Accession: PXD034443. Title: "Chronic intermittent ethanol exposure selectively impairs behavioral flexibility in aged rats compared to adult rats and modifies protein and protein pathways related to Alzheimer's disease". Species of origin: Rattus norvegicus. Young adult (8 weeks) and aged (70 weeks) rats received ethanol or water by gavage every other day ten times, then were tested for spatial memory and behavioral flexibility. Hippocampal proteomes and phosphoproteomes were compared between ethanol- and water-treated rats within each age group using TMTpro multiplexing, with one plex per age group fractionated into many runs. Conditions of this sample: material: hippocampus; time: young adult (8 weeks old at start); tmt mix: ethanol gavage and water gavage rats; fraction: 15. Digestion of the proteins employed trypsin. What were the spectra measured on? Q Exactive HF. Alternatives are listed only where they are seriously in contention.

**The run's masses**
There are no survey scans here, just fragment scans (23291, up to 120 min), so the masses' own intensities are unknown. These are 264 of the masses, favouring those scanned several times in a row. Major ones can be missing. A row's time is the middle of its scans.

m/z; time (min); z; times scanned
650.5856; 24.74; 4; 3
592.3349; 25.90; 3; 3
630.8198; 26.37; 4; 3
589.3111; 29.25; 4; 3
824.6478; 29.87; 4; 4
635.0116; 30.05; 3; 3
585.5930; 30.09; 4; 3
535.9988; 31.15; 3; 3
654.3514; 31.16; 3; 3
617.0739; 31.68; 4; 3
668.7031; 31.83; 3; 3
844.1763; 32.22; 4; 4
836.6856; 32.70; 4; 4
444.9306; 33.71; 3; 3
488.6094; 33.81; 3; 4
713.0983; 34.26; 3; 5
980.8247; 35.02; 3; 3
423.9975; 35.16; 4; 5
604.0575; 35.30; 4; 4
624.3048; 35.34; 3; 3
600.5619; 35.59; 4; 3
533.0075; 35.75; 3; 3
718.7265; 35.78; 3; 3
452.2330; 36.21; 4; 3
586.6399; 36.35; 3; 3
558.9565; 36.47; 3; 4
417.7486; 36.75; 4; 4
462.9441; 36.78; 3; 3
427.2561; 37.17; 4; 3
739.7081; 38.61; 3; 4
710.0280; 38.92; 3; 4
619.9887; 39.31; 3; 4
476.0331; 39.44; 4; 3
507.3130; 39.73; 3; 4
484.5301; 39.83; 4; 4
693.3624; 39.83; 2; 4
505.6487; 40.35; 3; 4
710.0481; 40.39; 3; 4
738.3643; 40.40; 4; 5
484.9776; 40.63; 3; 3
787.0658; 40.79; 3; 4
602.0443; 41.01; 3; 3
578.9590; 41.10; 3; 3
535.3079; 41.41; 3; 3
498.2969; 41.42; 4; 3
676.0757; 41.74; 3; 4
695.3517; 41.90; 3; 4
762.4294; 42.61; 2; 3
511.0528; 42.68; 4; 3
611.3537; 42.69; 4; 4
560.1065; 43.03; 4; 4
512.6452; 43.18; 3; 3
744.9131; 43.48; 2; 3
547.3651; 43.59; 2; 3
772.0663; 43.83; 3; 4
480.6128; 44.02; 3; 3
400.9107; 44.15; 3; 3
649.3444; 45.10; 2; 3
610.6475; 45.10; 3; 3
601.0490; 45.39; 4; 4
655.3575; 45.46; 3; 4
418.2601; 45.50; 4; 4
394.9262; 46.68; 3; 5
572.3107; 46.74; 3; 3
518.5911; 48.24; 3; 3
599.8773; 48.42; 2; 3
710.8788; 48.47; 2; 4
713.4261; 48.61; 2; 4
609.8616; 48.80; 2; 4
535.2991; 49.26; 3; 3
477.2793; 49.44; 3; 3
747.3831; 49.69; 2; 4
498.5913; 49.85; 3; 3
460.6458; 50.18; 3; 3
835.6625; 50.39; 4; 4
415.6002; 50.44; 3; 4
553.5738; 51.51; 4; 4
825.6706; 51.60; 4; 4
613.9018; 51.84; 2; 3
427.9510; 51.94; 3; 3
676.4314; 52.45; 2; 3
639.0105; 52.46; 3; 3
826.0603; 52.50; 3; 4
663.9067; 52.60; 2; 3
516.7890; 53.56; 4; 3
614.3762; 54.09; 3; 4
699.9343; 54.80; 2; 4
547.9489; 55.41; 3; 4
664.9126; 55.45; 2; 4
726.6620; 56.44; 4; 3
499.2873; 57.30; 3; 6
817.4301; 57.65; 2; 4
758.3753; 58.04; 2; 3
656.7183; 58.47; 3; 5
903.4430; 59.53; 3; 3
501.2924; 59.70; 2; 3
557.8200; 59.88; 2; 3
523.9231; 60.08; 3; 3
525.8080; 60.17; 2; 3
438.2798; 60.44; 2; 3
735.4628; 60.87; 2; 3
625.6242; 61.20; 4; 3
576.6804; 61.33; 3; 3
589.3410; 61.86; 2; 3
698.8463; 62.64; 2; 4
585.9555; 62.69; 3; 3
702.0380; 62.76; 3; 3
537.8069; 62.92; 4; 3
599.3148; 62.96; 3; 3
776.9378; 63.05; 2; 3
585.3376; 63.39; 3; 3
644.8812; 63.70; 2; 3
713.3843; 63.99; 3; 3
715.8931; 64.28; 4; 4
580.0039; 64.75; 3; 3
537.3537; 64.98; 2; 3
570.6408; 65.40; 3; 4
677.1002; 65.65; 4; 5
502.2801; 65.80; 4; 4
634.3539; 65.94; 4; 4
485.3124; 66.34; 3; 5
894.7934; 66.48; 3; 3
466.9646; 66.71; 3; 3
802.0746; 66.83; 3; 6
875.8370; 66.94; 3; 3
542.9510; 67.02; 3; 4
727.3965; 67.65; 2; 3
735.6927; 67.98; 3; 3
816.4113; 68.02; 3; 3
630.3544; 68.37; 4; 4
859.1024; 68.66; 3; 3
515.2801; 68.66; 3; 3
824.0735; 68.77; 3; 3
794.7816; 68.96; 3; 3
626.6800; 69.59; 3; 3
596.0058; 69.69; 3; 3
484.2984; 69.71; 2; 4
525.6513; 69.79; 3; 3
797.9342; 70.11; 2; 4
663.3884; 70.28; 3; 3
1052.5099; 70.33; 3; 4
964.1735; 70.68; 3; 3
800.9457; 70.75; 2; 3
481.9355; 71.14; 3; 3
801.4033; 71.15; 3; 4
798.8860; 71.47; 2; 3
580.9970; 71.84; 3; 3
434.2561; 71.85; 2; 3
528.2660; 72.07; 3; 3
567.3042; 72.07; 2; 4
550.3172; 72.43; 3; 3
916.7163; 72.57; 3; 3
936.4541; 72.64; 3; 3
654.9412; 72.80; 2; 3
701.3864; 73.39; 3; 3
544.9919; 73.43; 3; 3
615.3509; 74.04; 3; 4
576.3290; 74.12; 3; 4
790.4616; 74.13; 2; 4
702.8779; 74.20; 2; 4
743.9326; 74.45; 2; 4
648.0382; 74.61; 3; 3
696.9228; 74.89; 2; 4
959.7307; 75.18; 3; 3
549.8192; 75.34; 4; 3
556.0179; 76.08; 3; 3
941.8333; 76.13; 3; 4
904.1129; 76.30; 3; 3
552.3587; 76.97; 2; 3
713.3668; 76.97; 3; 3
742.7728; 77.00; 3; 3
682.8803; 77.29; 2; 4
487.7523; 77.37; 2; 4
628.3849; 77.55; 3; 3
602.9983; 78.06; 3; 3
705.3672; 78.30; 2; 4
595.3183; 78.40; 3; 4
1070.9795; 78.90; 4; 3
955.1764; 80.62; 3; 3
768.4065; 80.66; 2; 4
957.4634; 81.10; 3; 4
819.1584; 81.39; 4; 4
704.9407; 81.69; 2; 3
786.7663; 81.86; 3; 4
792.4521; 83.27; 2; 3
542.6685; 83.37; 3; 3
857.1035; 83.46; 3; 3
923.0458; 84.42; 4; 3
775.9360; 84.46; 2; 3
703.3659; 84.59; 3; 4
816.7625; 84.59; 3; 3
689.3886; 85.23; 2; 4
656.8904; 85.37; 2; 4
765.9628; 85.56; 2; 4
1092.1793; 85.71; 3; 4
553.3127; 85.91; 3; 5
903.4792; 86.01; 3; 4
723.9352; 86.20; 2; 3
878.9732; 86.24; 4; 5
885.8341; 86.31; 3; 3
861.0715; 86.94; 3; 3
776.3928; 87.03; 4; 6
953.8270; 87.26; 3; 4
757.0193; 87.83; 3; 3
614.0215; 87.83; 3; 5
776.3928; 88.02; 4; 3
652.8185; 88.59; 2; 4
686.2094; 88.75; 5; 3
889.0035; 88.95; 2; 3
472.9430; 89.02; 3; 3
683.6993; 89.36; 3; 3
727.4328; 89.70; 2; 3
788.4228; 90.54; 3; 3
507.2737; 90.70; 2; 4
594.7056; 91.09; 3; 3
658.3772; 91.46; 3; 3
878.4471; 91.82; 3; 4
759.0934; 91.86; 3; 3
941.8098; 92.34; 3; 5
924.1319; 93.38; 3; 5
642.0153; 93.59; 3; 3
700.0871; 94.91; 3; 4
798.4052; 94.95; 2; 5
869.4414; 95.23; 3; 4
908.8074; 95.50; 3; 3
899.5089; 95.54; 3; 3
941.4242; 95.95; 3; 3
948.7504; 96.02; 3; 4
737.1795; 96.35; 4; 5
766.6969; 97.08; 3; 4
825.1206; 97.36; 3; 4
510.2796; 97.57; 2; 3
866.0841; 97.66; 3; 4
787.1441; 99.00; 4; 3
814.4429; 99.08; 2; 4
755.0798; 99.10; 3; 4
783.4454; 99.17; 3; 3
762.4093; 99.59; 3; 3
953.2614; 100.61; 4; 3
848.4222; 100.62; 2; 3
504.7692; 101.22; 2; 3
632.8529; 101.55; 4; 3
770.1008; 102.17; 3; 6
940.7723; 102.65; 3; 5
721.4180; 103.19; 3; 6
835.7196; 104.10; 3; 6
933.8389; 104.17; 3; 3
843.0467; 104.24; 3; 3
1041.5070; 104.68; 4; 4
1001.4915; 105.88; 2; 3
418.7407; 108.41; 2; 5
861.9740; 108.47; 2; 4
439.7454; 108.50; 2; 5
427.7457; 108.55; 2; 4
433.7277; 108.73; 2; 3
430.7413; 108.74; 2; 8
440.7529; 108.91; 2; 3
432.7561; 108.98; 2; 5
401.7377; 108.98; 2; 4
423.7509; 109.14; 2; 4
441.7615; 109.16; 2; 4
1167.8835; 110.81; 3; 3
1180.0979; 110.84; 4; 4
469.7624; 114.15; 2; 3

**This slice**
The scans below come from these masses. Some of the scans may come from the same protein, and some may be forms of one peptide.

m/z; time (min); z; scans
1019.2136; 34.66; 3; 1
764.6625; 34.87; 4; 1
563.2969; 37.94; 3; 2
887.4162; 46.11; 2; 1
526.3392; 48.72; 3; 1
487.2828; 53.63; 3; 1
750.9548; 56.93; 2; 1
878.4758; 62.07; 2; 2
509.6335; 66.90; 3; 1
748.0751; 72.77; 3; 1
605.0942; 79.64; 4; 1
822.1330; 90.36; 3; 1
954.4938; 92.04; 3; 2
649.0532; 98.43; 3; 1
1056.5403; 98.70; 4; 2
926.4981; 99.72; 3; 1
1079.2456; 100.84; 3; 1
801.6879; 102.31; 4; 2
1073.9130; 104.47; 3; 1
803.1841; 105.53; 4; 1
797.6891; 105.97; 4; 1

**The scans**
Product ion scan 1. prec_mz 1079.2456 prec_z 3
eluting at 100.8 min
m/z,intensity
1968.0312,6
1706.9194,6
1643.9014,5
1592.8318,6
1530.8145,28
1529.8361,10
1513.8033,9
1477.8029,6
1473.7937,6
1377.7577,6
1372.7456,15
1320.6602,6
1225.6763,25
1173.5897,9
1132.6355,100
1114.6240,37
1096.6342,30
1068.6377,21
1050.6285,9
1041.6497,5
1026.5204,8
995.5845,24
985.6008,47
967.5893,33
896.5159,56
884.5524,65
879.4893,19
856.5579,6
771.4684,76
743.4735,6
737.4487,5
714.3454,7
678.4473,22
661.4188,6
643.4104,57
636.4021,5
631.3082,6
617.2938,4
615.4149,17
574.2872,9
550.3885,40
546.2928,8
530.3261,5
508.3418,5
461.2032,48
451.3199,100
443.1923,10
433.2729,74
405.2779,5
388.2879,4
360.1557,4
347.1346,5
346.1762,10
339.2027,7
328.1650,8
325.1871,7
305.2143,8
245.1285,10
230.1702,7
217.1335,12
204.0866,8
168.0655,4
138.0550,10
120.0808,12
Possible identities: {"[TMTpro]-QPIQITM[Oxidation]PFTDIGTFETVW[Dioxidation]QVK[TMTpro]": "90%"}
Peaks accounted for:
y1: 451.32
y2: 550.39
y3: 678.45
y4: 896.52
y5: 995.58
y6: 1096.63
y7: 1225.68
y8: 1372.75
y9: 1473.79
y10: 1530.81
y11: 1643.90
b1: 433.27
b2: 530.33
b3: 643.41
b4: 771.47
b5: 884.55
b6: 985.60
b7: 1132.64
b10: 1477.80
b11: 1592.83
y3-NH3: 661.42
y4-NH3: 879.49
b6-H2O: 967.59
b7-CH4SO: 1068.64
b7-H2O: 1114.62
a1: 405.28
a3: 615.41
a4: 743.47
a5: 856.56
int. PF-CO: 217.13
int. PF: 245.13
int. PFT-H2O: 328.17
int. PIQ: 339.20
int. PFT: 346.18
int. W[Dioxidation]Q: 347.13
int. PFTD: 461.20
int. PFTDI: 574.29
int. PFTDIG: 631.31
F immonium: 120.08
intact tag: 305.21

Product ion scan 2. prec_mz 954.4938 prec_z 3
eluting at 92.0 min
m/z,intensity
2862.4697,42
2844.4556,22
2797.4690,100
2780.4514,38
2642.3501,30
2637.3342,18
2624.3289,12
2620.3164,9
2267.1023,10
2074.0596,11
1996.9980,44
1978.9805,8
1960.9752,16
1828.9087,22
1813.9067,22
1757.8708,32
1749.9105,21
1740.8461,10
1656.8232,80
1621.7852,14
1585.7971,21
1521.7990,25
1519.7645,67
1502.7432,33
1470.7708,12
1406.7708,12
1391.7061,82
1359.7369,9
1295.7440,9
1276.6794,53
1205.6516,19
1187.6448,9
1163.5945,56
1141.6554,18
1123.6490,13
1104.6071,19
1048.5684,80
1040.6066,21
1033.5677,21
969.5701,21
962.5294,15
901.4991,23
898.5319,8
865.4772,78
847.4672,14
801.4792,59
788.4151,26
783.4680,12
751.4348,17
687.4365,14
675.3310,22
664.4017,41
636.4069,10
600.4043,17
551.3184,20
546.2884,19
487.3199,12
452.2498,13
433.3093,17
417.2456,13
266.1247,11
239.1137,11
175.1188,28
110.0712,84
Possible identities: {"[TMTpro]-M[Oxidation]VISNPAATHQDIDFLIEEIER": "99%"}
Peaks accounted for:
y1: 175.12
y3: 417.25
y4: 546.29
y5: 675.33
y6: 788.42
y7: 901.50
y8: 1048.57
y9: 1163.59
y10: 1276.68
y11: 1391.71
y12: 1519.76
y13: 1656.82
y14: 1757.87
y15: 1828.91
y17: 1997.00
b1: 452.25
b2: 551.32
b3: 664.40
b4: 751.43
b5: 865.48
b6: 962.53
b7: 1033.57
b8: 1104.61
b9: 1205.65
b11: 1470.77
b12: 1585.80
b14: 1813.91
b15: 1960.98
b16: 2074.06
y12-NH3: 1502.74
y14-NH3: 1740.85
y17-H2O: 1978.98
b2-CH4SO: 487.32
b3-CH4SO: 600.40
b4-CH4SO: 687.44
b5-CH4SO: 801.48
b5-H2O: 847.47
b6-CH4SO: 898.53
b7-CH4SO: 969.57
b8-CH4SO: 1040.61
b9-CH4SO: 1141.66
b9-H2O: 1187.64
b11-CH4SO: 1406.77
b12-CH4SO: 1521.80
b14-CH4SO: 1749.91
a3: 636.41
int. TH: 239.11
int. HQ: 266.12
H immonium: 110.07

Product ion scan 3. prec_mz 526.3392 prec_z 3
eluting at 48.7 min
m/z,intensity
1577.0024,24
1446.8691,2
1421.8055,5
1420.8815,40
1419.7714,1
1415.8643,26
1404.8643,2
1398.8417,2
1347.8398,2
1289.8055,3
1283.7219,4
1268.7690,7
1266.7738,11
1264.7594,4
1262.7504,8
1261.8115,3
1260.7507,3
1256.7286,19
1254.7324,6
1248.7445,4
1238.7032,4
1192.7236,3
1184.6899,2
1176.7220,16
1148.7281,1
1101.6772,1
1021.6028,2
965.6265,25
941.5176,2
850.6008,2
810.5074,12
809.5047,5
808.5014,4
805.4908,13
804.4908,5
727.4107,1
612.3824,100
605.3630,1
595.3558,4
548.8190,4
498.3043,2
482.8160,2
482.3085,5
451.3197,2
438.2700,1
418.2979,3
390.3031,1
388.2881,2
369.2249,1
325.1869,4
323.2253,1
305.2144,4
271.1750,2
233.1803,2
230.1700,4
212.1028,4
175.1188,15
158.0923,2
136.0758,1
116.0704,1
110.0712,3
Possible identities: {"[TMTpro]-LK[TMTpro]DPNIIR": "99%"}
Peaks accounted for:
y1: 175.12
y5: 612.38
y6: 727.41
b1: 418.30
b2: 850.60
b3: 965.63
b5: 1176.72
b6: 1289.81
y1-NH3: 158.09
y2-NH3: 271.18
y4-NH3: 498.30
y5-NH3: 595.36
a1: 390.30
a5: 1148.73
a6: 1261.81
p: 1577.00
int. PNI: 325.19
int. PNII: 438.27
intact tag: 305.21

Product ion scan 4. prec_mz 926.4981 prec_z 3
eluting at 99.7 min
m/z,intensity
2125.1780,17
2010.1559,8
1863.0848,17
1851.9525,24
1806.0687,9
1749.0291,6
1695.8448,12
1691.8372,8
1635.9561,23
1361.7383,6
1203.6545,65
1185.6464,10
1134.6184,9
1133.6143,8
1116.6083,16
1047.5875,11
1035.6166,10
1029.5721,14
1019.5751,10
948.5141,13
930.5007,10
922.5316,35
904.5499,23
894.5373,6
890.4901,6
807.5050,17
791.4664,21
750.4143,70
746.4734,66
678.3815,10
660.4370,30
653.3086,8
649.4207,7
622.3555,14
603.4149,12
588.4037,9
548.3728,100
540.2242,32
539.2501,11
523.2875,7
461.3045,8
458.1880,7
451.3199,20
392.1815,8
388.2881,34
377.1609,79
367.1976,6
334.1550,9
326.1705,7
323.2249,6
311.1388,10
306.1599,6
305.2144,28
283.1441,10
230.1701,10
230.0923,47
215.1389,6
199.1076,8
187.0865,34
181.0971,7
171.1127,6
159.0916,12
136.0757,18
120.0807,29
Possible identities: none found

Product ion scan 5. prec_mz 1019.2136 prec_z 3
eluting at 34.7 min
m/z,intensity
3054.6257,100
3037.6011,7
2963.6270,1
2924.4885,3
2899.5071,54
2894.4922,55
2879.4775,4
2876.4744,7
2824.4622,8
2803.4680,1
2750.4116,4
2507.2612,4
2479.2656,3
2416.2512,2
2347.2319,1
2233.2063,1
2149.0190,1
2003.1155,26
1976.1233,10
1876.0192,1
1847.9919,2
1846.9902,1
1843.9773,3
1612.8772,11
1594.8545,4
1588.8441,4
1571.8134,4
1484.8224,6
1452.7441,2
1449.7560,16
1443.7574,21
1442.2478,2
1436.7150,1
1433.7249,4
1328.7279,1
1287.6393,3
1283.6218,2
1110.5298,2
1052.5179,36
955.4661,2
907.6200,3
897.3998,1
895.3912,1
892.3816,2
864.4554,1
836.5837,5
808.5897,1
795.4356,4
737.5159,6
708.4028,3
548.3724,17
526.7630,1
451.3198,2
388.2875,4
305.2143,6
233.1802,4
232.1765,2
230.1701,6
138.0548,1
Possible identities: {"[TMTpro]-K[TMTpro]VAC[Carbamidomethyl]TC[Carbamidomethyl]DQK[TMTpro]PC[Carbamidomethyl]SC[Carbamidomethyl]PK[TMTpro]": "99%"}
Peaks accounted for:
y1: 451.32
y2: 548.37
y3: 708.40
y4: 795.44
y5: 955.47
y6: 1052.52
y6++: 526.76
y7: 1484.82
y8: 1612.88
y9++: 864.46
y12: 2149.02
y13++: 1110.53
b1: 737.52
b2: 836.58
b3: 907.62
b6: 1328.73
b7: 1443.76
b8: 1571.81
y8-H2O: 1594.85
a2: 808.59
intact tag: 305.21

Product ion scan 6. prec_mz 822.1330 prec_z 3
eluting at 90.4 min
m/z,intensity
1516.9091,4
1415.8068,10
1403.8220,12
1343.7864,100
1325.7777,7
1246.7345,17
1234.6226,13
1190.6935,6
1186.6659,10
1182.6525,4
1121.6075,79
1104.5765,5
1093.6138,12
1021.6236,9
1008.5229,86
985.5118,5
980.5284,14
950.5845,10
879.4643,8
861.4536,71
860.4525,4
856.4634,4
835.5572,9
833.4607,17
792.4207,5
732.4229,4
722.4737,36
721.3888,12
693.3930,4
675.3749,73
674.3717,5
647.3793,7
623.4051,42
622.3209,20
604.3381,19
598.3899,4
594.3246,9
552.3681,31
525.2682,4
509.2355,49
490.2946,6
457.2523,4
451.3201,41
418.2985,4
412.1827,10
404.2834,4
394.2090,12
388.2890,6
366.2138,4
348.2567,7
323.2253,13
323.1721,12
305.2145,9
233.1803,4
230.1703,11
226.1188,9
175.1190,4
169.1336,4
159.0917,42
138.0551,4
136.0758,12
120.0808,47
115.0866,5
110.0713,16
Possible identities: {"[TMTpro]-GQNAWFLPPQADIVATK[TMTpro]": "99%"}
Peaks accounted for:
y1: 451.32
y2: 552.37
y3: 623.41
y4: 722.47
y5: 835.56
y6: 950.58
y7: 1021.62
y9: 1246.73
y10: 1343.79
b2: 490.29
b3: 604.34
b4: 675.37
b5: 861.45
b6: 1008.52
b7: 1121.61
y10-H2O: 1325.78
b7-NH3: 1104.58
a4: 647.38
a5: 833.46
a6: 980.53
a7: 1093.61
int. PQ: 226.12
int. PPQ: 323.17
int. PPQA: 394.21
int. PQAD: 412.18
int. PPQAD: 509.24
int. PQADI: 525.27
int. PPQADI: 622.32
F immonium: 120.08
W immonium: 159.09
intact tag: 305.21

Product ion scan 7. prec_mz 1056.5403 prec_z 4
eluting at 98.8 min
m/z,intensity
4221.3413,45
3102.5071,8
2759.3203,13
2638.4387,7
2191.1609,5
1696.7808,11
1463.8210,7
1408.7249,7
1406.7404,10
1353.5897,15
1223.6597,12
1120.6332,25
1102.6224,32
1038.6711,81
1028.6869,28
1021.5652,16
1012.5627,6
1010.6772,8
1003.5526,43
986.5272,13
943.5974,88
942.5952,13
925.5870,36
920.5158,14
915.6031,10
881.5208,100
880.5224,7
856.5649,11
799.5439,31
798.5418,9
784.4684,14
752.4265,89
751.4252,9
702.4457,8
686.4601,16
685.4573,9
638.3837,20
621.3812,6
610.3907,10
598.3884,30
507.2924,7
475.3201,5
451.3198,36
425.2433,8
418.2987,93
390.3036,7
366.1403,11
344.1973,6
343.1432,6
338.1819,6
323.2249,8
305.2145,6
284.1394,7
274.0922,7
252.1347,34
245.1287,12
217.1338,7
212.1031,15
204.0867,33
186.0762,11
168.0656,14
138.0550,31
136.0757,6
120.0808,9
Possible identities: {"[TMTpro]-IGYNPATVPFVPISGWHGDNM[Oxidation]LEPSPNMPWFK[TMTpro]": "90%"}
Peaks accounted for:
y1: 451.32
y2: 598.39
y3: 784.47
y4: 881.52
y5: 1012.56
y7: 1223.66
b1: 418.30
b2: 475.32
b3: 638.38
b4: 752.43
b6: 920.52
b7: 1021.57
b8: 1120.63
b11: 1463.82
b7-H2O: 1003.55
b8-H2O: 1102.62
a1: 390.30
a3: 610.39
int. NP: 212.10
int. PF-CO: 217.13
int. PF: 245.13
int. PW: 284.14
int. PNM: 343.14
int. VPF: 344.20
F immonium: 120.08
Y immonium: 136.08
intact tag: 305.21

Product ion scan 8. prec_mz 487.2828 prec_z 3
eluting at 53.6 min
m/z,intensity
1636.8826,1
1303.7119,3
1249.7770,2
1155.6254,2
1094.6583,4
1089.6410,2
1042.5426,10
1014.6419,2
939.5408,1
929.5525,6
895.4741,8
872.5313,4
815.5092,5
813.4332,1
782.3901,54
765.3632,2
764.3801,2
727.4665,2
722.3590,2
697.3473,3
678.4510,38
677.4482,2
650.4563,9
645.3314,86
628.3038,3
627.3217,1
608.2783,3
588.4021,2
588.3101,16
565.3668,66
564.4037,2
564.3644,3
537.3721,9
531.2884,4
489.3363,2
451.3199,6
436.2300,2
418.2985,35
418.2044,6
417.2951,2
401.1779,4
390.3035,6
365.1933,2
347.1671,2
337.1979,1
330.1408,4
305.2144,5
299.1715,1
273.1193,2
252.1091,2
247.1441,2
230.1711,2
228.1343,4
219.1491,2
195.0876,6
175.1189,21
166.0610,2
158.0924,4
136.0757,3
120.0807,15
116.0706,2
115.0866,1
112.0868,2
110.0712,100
Possible identities: {"[TMTpro]-LFIHGGLAGDR": "99%"}
Peaks accounted for:
y1: 175.12
y3: 347.17
y4: 418.20
y5: 531.29
y6: 588.31
y7: 645.33
y8: 782.39
y9: 895.47
y10: 1042.54
b1: 418.30
b2: 565.37
b3: 678.45
b4: 815.51
b5: 872.53
b6: 929.55
y1-NH3: 158.09
y2-NH3: 273.12
y3-NH3: 330.14
y4-NH3: 401.18
y7-H2O: 627.32
y7-NH3: 628.30
y8-H2O: 764.38
y8-NH3: 765.36
a1: 390.30
a2: 537.37
a3: 650.46
int. HG: 195.09
int. GGL: 228.13
int. HGG: 252.11
int. GGLA: 299.17
int. IHGG: 365.19
H immonium: 110.07
R-NH3 immonium: 112.09
F immonium: 120.08
intact tag: 305.21

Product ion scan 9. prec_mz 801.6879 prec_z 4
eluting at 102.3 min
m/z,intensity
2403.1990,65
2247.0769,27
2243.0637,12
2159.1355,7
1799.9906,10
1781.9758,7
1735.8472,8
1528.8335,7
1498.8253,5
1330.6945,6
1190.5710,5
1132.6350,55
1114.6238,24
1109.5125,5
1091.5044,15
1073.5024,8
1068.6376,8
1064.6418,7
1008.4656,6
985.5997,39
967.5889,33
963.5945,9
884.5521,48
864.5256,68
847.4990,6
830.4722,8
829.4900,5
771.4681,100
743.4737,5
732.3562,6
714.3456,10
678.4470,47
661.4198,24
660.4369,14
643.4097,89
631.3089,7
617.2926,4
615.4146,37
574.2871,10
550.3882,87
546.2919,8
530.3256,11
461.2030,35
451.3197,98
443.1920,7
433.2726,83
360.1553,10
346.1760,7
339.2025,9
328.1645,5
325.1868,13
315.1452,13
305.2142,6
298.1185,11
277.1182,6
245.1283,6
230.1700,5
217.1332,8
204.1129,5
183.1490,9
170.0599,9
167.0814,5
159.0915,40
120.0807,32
Against scan 1, this peptide measures about 31.99 Da lighter. Shared peaks include scan 1's b3, b4, b5, b6, b7, y1, y2 and y3. Shifted by that mass: that scan's y4 to 864.53, y5 to 963.59, y6 to 1064.64, y10 to 1498.83.
Possible identities: {"[TMTpro]-QPIQITM[Oxidation]PFTDIGTFETVWQVK[TMTpro]": "99%"}
Peaks accounted for:
y1: 451.32
y2: 550.39
y3: 678.45
y4: 864.53
y5: 963.59
y6: 1064.64
y10: 1498.83
b1: 433.27
b2: 530.33
b3: 643.41
b4: 771.47
b5: 884.55
b6: 985.60
b7: 1132.64
y3-H2O: 660.44
y3-NH3: 661.42
y4-NH3: 847.50
b6-H2O: 967.59
b7-CH4SO: 1068.64
b7-H2O: 1114.62
b11-CH4SO: 1528.83
b14-CH4SO: 1799.99
a3: 615.41
a4: 743.47
int. PF-CO: 217.13
int. PF: 245.13
int. FE: 277.12
int. WQ: 315.15
int. PFT-H2O: 328.16
int. PIQ: 339.20
int. PFT: 346.18
int. PFTD: 461.20
int. PFTDI: 574.29
int. PFTDIG: 631.31
F immonium: 120.08
W immonium: 159.09
intact tag: 305.21

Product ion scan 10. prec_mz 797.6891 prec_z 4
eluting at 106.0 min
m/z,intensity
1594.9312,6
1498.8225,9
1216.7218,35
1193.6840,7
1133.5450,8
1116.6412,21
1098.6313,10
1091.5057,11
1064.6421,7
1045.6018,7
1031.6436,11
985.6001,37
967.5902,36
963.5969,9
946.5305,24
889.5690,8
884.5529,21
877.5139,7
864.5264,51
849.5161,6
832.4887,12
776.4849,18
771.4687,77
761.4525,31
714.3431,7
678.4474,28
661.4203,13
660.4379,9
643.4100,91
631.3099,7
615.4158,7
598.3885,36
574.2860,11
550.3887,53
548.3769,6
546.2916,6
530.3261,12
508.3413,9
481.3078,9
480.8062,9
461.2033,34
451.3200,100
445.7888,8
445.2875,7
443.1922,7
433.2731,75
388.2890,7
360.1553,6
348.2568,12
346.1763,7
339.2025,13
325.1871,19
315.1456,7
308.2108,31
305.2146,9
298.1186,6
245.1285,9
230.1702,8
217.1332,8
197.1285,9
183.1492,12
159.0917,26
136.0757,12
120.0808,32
Compared with scan 9, this peptide measures about 16.00 Da lighter. Shared peaks include scan 9's b6, y1, y2, y3, y4, y5, y6 and y10. Moved by the same mass: that scan's b7 to 1116.64.
Possible identities: {"[TMTpro]-QPIQITMPFTDIGTFETVWQVK[TMTpro]": "99%"}
Peaks accounted for:
y1: 451.32
y2: 550.39
y3: 678.45
y4: 864.53
y5: 963.60
y6: 1064.64
y7: 1193.68
y10: 1498.82
b1: 433.27
b2: 530.33
b3: 643.41
b4: 771.47
b5: 884.55
b6: 985.60
b7: 1116.64
y3-H2O: 660.44
y3-NH3: 661.42
b6-H2O: 967.59
b7-H2O: 1098.63
a3: 615.42
int. PF-CO: 217.13
int. PF: 245.13
int. WQ: 315.15
int. PIQ: 339.20
int. PFT: 346.18
int. PFTD: 461.20
int. PFTDI: 574.29
int. PFTDIG: 631.31
F immonium: 120.08
W immonium: 159.09
intact tag: 305.21

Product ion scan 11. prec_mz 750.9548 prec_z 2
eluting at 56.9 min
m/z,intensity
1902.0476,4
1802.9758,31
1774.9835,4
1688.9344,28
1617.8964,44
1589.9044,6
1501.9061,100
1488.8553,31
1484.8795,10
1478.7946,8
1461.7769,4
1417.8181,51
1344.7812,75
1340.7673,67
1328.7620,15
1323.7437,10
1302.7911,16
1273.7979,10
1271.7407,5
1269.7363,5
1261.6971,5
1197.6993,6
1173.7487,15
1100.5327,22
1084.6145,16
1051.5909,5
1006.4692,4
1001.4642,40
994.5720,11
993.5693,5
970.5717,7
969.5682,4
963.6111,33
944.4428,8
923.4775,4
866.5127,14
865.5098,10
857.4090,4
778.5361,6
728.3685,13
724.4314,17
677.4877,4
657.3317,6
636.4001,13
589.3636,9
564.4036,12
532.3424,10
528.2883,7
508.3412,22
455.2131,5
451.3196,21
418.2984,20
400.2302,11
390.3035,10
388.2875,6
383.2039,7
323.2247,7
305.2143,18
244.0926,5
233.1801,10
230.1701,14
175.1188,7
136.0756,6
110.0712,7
Possible identities: {"[TMTpro]-LNGYIQGK[TMTpro]": "90%"}
Peaks accounted for:
y1: 451.32
y2: 508.34
y3: 636.40
y6: 969.57
b1: 418.30
b2: 532.34
b3: 589.36
b5: 865.51
b6: 993.57
a1: 390.30
Y immonium: 136.08
intact tag: 305.21

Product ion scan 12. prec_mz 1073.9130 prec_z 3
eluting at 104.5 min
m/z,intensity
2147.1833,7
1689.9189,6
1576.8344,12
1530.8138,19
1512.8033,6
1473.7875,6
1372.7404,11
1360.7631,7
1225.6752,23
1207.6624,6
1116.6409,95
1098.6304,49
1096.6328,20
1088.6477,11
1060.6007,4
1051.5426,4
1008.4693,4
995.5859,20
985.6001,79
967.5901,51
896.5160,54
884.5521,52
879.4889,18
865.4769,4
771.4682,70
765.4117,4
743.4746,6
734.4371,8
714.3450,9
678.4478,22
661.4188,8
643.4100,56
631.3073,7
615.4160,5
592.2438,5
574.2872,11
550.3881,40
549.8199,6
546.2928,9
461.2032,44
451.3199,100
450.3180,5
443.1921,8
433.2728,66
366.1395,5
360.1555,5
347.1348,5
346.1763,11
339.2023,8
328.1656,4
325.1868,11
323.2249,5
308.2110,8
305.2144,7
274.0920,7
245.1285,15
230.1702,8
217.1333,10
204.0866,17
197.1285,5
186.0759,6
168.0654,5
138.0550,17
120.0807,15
Relative to scan 1, the neutral mass is about 16.00 Da lighter. The peaks in common include scan 1's y3, y4, y5, y6, y7, y8, y9 and y10. Shifted by that mass: that scan's b7 to 1116.64, b11 to 1576.83.
Possible identities: {"[TMTpro]-QPIQITMPFTDIGTFETVW[Dioxidation]QVK[TMTpro]": "90%"}
Peaks accounted for:
y1: 451.32
y2: 550.39
y3: 678.45
y4: 896.52
y5: 995.59
y6: 1096.63
y7: 1225.68
y8: 1372.74
y9: 1473.79
y10: 1530.81
b1: 433.27
b3: 643.41
b4: 771.47
b5: 884.55
b6: 985.60
b7: 1116.64
b9: 1360.76
b11: 1576.83
b12: 1689.92
y3-NH3: 661.42
y4-NH3: 879.49
y7-H2O: 1207.66
y10-H2O: 1512.80
b6-H2O: 967.59
b7-H2O: 1098.63
a3: 615.42
a4: 743.47
a7: 1088.65
int. PF-CO: 217.13
int. PF: 245.13
int. PFT-H2O: 328.17
int. PIQ: 339.20
int. PFT: 346.18
int. W[Dioxidation]Q: 347.13
int. PFTD: 461.20
int. PFTDI: 574.29
int. PFTDIG: 631.31
F immonium: 120.08
intact tag: 305.21

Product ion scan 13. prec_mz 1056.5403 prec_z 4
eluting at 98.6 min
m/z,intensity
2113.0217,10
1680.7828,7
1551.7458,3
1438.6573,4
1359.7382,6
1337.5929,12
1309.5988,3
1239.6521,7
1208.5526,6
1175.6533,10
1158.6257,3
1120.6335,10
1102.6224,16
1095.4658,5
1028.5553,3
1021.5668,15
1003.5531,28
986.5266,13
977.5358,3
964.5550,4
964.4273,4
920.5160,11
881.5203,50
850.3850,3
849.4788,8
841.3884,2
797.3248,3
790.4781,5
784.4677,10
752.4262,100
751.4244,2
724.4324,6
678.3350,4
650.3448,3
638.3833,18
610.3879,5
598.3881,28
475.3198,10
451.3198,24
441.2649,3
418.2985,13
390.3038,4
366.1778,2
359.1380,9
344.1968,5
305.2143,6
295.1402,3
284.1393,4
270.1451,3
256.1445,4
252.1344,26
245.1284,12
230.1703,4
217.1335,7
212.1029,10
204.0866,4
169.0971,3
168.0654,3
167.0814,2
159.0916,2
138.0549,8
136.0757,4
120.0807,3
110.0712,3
Same precursor as scan 7 and at about the same time. A modification may sit on another residue here, which would move the fragments between the two sites. The peaks in common include scan 7's b4, b6, b7, b8, y1, y2, y3 and y4.
Possible identities: {"[TMTpro]-IGYNPATVPFVPISGWHGDNMLEPSPNM[Oxidation]PWFK[TMTpro]": "90%"}
Peaks accounted for:
y1: 451.32
y2: 598.39
y3: 784.47
y4: 881.52
y4++: 441.26
y5: 1028.56
y7: 1239.65
b1: 418.30
b2: 475.32
b3: 638.38
b4: 752.43
b5: 849.48
b6: 920.52
b7: 1021.57
b8: 1120.63
y5-CH4SO: 964.56
y7-CH4SO: 1175.65
y9-CH4SO: 1359.74
b7-H2O: 1003.55
b8-H2O: 1102.62
a1: 390.30
a3: 610.39
a4: 724.43
int. PA: 169.10
int. NP: 212.10
int. PF-CO: 217.13
int. PF: 245.13
int. PAT-H2O: 252.13
int. PW-CO: 256.14
int. PAT: 270.15
int. PW: 284.14
int. VPF: 344.20
int. PNM[Oxidation]: 359.14
int. PISGWH: 678.34
H immonium: 110.07
F immonium: 120.08
Y immonium: 136.08
W immonium: 159.09
intact tag: 305.21

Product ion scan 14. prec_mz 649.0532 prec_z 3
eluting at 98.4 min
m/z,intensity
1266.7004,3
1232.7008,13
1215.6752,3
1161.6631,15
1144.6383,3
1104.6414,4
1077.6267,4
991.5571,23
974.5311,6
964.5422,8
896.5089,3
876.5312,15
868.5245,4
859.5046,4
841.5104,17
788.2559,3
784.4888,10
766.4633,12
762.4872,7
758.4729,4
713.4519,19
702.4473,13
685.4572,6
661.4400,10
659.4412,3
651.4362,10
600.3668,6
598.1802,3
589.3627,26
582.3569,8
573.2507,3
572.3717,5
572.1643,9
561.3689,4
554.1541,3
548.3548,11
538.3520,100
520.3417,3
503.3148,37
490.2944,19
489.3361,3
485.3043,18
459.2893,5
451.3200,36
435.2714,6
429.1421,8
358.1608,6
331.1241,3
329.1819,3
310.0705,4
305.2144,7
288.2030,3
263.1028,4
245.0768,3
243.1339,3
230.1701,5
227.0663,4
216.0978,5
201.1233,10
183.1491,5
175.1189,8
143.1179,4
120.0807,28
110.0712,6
Possible identities: {"[TMTpro]-PTPIAGLDNTILFLR": "99%"}
Peaks accounted for:
y1: 175.12
y2: 288.20
y3: 435.27
y4: 548.35
y5: 661.44
y6: 762.49
y7: 876.53
y8: 991.56
y9: 1104.64
y10: 1161.66
y11: 1232.70
b2: 503.31
b3: 600.37
b4: 713.45
b5: 784.49
b6: 841.51
y7-NH3: 859.50
y8-NH3: 974.53
y10-NH3: 1144.64
y11-NH3: 1215.68
b2-H2O: 485.30
b3-H2O: 582.36
b10-H2O: 1266.70
a3: 572.37
a4: 685.46
int. NT: 216.10
int. NTI: 329.18
int. DNT: 331.12
F immonium: 120.08
intact tag: 305.21

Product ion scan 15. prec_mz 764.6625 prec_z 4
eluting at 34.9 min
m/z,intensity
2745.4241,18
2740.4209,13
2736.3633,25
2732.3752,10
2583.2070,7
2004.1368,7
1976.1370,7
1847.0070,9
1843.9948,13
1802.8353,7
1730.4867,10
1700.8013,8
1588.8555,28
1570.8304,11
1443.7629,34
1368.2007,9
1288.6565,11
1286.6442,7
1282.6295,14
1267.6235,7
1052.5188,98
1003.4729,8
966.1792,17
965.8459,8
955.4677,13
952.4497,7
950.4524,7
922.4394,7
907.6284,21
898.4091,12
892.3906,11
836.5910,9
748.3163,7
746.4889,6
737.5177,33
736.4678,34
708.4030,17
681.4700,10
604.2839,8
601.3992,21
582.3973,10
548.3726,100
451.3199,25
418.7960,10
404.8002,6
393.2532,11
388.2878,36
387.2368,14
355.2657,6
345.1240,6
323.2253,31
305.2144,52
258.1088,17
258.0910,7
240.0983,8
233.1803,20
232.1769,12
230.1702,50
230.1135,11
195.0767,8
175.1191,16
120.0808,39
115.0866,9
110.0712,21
The same neutral mass as scan 5, at another charge and at about the same time. Shared peaks include that scan's b2, b3, b7, y1, y2, y3, y5 and y6.
Possible identities: {"[TMTpro]-K[TMTpro]VAC[Carbamidomethyl]TC[Carbamidomethyl]DQK[TMTpro]PC[Carbamidomethyl]SC[Carbamidomethyl]PK[TMTpro]": "99%"}
Peaks accounted for:
y1: 451.32
y2: 548.37
y3: 708.40
y5: 955.47
y6: 1052.52
b1: 737.52
b2: 836.59
b2++: 418.80
b3: 907.63
b7: 1443.76
b9: 2004.14
a9: 1976.14
int. PC[Carbamidomethyl]S: 345.12
intact tag: 305.21

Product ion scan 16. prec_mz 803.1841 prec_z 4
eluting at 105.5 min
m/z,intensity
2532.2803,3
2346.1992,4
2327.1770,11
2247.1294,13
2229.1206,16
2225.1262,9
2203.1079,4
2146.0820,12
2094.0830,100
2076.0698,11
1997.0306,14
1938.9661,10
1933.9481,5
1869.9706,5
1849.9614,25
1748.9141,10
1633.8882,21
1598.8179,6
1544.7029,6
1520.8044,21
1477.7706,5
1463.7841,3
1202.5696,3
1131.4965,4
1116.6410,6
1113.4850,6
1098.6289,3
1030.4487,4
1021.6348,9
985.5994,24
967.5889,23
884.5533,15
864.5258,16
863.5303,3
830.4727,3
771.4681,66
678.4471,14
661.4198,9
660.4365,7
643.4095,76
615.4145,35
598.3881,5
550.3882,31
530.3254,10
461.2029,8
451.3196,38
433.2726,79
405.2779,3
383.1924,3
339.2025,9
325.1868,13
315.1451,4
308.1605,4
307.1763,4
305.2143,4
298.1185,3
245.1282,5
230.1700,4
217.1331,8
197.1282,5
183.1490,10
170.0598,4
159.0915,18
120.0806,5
Possible identities: unknown

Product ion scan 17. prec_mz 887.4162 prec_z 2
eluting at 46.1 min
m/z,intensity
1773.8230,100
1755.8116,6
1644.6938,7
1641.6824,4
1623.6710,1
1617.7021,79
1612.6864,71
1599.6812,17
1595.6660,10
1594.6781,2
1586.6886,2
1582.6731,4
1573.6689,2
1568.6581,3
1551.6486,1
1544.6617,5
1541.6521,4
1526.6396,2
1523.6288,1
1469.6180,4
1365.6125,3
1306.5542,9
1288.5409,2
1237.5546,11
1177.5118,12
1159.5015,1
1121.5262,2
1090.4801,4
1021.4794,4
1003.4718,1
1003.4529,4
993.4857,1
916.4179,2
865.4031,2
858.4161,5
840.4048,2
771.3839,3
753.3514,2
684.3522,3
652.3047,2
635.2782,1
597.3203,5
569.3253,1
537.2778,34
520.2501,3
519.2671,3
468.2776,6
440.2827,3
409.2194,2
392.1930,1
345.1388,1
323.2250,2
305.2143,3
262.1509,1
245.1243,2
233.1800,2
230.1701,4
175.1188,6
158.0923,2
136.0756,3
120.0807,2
Possible identities: {"[TMTpro]-YESSSYTDQFSR": "99%"}
Peaks accounted for:
y1: 175.12
y2: 262.15
y3: 409.22
y4: 537.28
y5: 652.30
y6: 753.35
y7: 916.42
y8: 1003.45
y9: 1090.48
y10: 1177.51
y11: 1306.55
b1: 468.28
b2: 597.32
b3: 684.35
b4: 771.38
b5: 858.42
b6: 1021.48
b8: 1237.55
b9: 1365.61
y1-NH3: 158.09
y2-NH3: 245.12
y3-NH3: 392.19
y4-H2O: 519.27
y4-NH3: 520.25
y5-NH3: 635.28
y10-H2O: 1159.50
y11-H2O: 1288.54
b5-H2O: 840.40
b6-H2O: 1003.47
b11-NH3: 1582.67
a1: 440.28
a2: 569.33
a6: 993.49
p: 1773.82
int. TDQ: 345.14
F immonium: 120.08
Y immonium: 136.08
intact tag: 305.21

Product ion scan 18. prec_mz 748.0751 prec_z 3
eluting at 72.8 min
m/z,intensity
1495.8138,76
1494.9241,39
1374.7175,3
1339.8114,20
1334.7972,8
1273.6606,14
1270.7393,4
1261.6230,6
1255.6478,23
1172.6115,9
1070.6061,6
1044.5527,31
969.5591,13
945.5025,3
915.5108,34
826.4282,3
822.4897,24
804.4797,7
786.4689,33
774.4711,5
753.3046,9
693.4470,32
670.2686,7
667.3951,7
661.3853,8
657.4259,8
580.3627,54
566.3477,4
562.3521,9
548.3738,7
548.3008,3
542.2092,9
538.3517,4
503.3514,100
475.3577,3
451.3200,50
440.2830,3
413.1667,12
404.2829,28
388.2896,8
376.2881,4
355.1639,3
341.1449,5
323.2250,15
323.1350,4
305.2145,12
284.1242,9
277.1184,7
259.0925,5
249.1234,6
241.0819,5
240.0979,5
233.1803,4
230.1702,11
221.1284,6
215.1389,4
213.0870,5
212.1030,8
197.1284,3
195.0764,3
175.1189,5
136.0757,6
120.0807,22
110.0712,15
Possible identities: {"[TMTpro]-VVPGEEEQTFEIEK[TMTpro]": "99%"}
Peaks accounted for:
y1: 451.32
y2: 580.36
y3: 693.45
y4: 822.49
y5: 969.56
y6: 1070.61
b1: 404.28
b2: 503.35
b4: 657.43
b5: 786.47
b6: 915.51
b7: 1044.55
b8: 1172.61
b9: 1273.66
y2-H2O: 562.35
y4-H2O: 804.48
b9-H2O: 1255.65
a1: 376.29
a2: 475.36
int. VP: 197.13
int. TF-CO: 221.13
int. EE-H2O: 241.08
int. TF: 249.12
int. EE: 259.09
int. FE: 277.12
int. PGE: 284.12
int. PGEE: 413.17
int. PGEEE: 542.21
int. PGEEEQ: 670.27
F immonium: 120.08
intact tag: 305.21

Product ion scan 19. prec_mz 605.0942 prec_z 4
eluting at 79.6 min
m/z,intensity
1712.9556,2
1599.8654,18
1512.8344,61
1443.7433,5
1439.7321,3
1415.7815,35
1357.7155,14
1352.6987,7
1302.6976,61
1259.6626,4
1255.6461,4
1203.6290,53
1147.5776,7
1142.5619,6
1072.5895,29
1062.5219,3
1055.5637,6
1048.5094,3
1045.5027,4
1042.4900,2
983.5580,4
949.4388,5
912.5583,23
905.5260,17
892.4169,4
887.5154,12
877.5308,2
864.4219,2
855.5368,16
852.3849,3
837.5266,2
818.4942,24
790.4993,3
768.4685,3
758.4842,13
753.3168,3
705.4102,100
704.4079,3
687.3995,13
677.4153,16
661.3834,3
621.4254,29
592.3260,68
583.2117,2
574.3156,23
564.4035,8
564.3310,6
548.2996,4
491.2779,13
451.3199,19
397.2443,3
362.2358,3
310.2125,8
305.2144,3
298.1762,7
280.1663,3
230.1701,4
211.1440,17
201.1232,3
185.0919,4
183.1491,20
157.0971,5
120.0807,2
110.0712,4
Possible identities: {"[TMTpro]-GETLLSPLVMC[Carbamidomethyl]GPHGLK[TMTpro]": "99%"}
Peaks accounted for:
y1: 451.32
y2: 564.40
y3: 621.43
y4: 758.48
y5: 855.54
y6: 912.56
y7: 1072.59
y8: 1203.63
y9: 1302.70
y10: 1415.78
y11: 1512.83
y12: 1599.87
y13: 1712.96
b1: 362.24
b2: 491.28
b3: 592.33
b4: 705.41
b5: 818.49
b6: 905.53
y7-NH3: 1055.56
b3-H2O: 574.32
b4-H2O: 687.40
b6-H2O: 887.52
a3: 564.33
a4: 677.42
a5: 790.50
a6: 877.53
int. SP-CO: 157.10
int. PL-CO: 183.15
int. SP: 185.09
int. LS: 201.12
int. PL: 211.14
int. LSP-H2O: 280.17
int. LSP: 298.18
int. PLV: 310.21
int. SPLV: 397.24
H immonium: 110.07
intact tag: 305.21

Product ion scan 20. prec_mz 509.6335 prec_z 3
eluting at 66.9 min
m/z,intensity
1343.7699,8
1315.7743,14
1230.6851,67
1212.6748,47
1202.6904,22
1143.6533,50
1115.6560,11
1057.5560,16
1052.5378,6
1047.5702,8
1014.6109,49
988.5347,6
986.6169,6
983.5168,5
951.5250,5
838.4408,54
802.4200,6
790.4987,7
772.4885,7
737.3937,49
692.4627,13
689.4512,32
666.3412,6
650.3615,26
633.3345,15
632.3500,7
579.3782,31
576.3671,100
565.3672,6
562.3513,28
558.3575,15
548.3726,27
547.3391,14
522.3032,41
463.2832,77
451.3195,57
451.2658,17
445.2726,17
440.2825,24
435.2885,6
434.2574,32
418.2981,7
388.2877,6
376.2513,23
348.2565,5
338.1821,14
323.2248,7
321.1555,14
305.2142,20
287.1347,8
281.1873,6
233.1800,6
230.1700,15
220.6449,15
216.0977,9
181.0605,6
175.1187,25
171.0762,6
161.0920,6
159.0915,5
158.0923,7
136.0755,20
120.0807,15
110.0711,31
Possible identities: {"[TMTpro]-ASLLTSQALYR": "99%"}
Peaks accounted for:
y1: 175.12
y2: 338.18
y3: 451.27
y4: 522.30
y5: 650.36
y6: 737.39
y7: 838.44
y8: 951.53
b1: 376.25
b2: 463.28
b3: 576.37
b4: 689.45
b5: 790.50
y1-NH3: 158.09
y2-NH3: 321.16
y5-NH3: 633.33
b2-H2O: 445.27
b3-H2O: 558.36
b5-H2O: 772.49
a1: 348.26
a2: 435.29
a3: 548.37
int. SQ: 216.10
int. SQA: 287.13
Y immonium: 136.08
intact tag: 305.21

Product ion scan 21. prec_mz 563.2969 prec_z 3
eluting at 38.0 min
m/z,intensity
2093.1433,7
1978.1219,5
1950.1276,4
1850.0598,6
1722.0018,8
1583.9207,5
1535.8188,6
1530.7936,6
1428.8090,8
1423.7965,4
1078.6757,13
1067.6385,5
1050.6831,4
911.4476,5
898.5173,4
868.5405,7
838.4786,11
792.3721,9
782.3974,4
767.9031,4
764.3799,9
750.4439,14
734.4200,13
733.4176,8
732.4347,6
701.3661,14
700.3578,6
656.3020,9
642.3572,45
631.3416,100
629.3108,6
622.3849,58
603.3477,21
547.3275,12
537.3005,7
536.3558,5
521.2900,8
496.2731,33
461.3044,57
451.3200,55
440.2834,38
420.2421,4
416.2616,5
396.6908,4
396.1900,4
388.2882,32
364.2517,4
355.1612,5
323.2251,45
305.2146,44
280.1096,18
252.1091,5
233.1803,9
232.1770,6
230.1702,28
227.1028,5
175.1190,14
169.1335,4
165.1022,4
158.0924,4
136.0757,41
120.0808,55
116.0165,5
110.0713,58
Possible identities: {"[TMTpro]-YYC[Carbamidomethyl]FQGNK[TMTpro]": "98%"}
Peaks accounted for:
y1: 451.32
y3: 622.38
y4: 750.44
b2: 631.34
y4-H2O: 732.43
y4-NH3: 733.42
a1: 440.28
a2: 603.35
F immonium: 120.08
Y immonium: 136.08
intact tag: 305.21

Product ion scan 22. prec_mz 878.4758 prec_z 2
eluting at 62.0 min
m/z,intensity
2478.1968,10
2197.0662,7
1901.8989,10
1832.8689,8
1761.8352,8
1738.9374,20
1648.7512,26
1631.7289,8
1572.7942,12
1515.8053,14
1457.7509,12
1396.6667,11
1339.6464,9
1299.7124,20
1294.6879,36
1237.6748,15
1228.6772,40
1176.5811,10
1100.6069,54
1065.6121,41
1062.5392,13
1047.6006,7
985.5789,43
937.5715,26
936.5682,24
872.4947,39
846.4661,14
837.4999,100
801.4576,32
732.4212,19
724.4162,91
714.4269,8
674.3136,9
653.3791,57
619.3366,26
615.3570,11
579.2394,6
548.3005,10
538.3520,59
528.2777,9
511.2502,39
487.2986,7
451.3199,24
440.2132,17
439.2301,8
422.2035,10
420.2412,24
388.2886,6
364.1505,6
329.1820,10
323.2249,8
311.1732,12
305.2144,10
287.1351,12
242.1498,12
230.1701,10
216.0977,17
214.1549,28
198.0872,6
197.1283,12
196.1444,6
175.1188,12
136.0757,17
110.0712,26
Possible identities: {"QISQAYEVLADSK[TMTpro]": "99%"}
Peaks accounted for:
y1: 451.32
y2: 538.35
y3: 653.38
y4: 724.42
y5: 837.50
y6: 936.57
y7: 1065.61
y8: 1228.68
y9: 1299.71
b2: 242.15
b3: 329.18
b5: 528.28
y7-H2O: 1047.60
b3-H2O: 311.17
b4-H2O: 439.23
b4-NH3: 440.21
b5-NH3: 511.25
b6-NH3: 674.31
a2: 214.15
int. SQ-H2O: 198.09
int. SQ: 216.10
int. SQA: 287.14
int. AYE: 364.15
Y immonium: 136.08
intact tag: 305.21
y6 13C: 937.57

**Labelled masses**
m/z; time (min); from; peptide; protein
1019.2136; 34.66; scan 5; [TMTpro]-K[TMTpro]VAC[Carbamidomethyl]TC[Carbamidomethyl]DQK[TMTpro]PC[Carbamidomethyl]SC[Carbamidomethyl]PK[TMTpro]; Gad2
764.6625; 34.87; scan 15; [TMTpro]-K[TMTpro]VAC[Carbamidomethyl]TC[Carbamidomethyl]DQK[TMTpro]PC[Carbamidomethyl]SC[Carbamidomethyl]PK[TMTpro]; Gad2
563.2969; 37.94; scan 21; [TMTpro]-YYC[Carbamidomethyl]FQGNK[TMTpro]; Hpx
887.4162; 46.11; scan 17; [TMTpro]-YESSSYTDQFSR; Tjp1
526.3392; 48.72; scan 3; [TMTpro]-LK[TMTpro]DPNIIR; Ddr1
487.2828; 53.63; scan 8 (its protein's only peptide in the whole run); [TMTpro]-LFIHGGLAGDR; Rabepk (rests on one peptide)
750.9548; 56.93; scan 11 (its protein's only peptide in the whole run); [TMTpro]-LNGYIQGK[TMTpro]; Hebp2 (rests on one peptide)
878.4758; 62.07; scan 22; QISQAYEVLADSK[TMTpro]; Dnaja1
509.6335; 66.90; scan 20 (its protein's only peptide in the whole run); [TMTpro]-ASLLTSQALYR; Rpap1 (rests on one peptide)
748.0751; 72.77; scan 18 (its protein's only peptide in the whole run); [TMTpro]-VVPGEEEQTFEIEK[TMTpro]; Plat (rests on one peptide)
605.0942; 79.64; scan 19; [TMTpro]-GETLLSPLVMC[Carbamidomethyl]GPHGLK[TMTpro]; Tjp1
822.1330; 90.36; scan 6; [TMTpro]-GQNAWFLPPQADIVATK[TMTpro]; Slc3a2
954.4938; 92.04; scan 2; [TMTpro]-M[Oxidation]VISNPAATHQDIDFLIEEIER; Gad2
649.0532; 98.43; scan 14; [TMTpro]-PTPIAGLDNTILFLR; Limch1
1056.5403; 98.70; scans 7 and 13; [TMTpro]-IGYNPATVPFVPISGWHGDNM[Oxidation]LEPSPNMPWFK[TMTpro]; Eef1a2
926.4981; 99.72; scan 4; unlabelled; -
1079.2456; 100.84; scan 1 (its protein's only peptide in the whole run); [TMTpro]-QPIQITM[Oxidation]PFTDIGTFETVW[Dioxidation]QVK[TMTpro]; Cnrip1 (rests on one peptide)
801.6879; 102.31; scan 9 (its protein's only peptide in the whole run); [TMTpro]-QPIQITM[Oxidation]PFTDIGTFETVWQVK[TMTpro]; Cnrip1 (rests on one peptide)
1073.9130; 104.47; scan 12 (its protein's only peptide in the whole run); [TMTpro]-QPIQITMPFTDIGTFETVW[Dioxidation]QVK[TMTpro]; Cnrip1 (rests on one peptide)
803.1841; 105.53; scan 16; unlabelled; -
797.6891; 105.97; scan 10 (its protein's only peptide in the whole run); [TMTpro]-QPIQITMPFTDIGTFETVWQVK[TMTpro]; Cnrip1 (rests on one peptide)

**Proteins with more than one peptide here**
- Scans 2, 5 and 15: 2 peptides of Glutamate decarboxylase 2 (Gad2, Q05683). These scans cover residues 70-84 and 559-580 of its 585 residues.
- Scans 17 and 19: 2 peptides of Tight junction protein ZO-1 (Tjp1, A0A0G2K2P5). These scans cover residues 1061-1072 and 1687-1703 of its 1765 residues.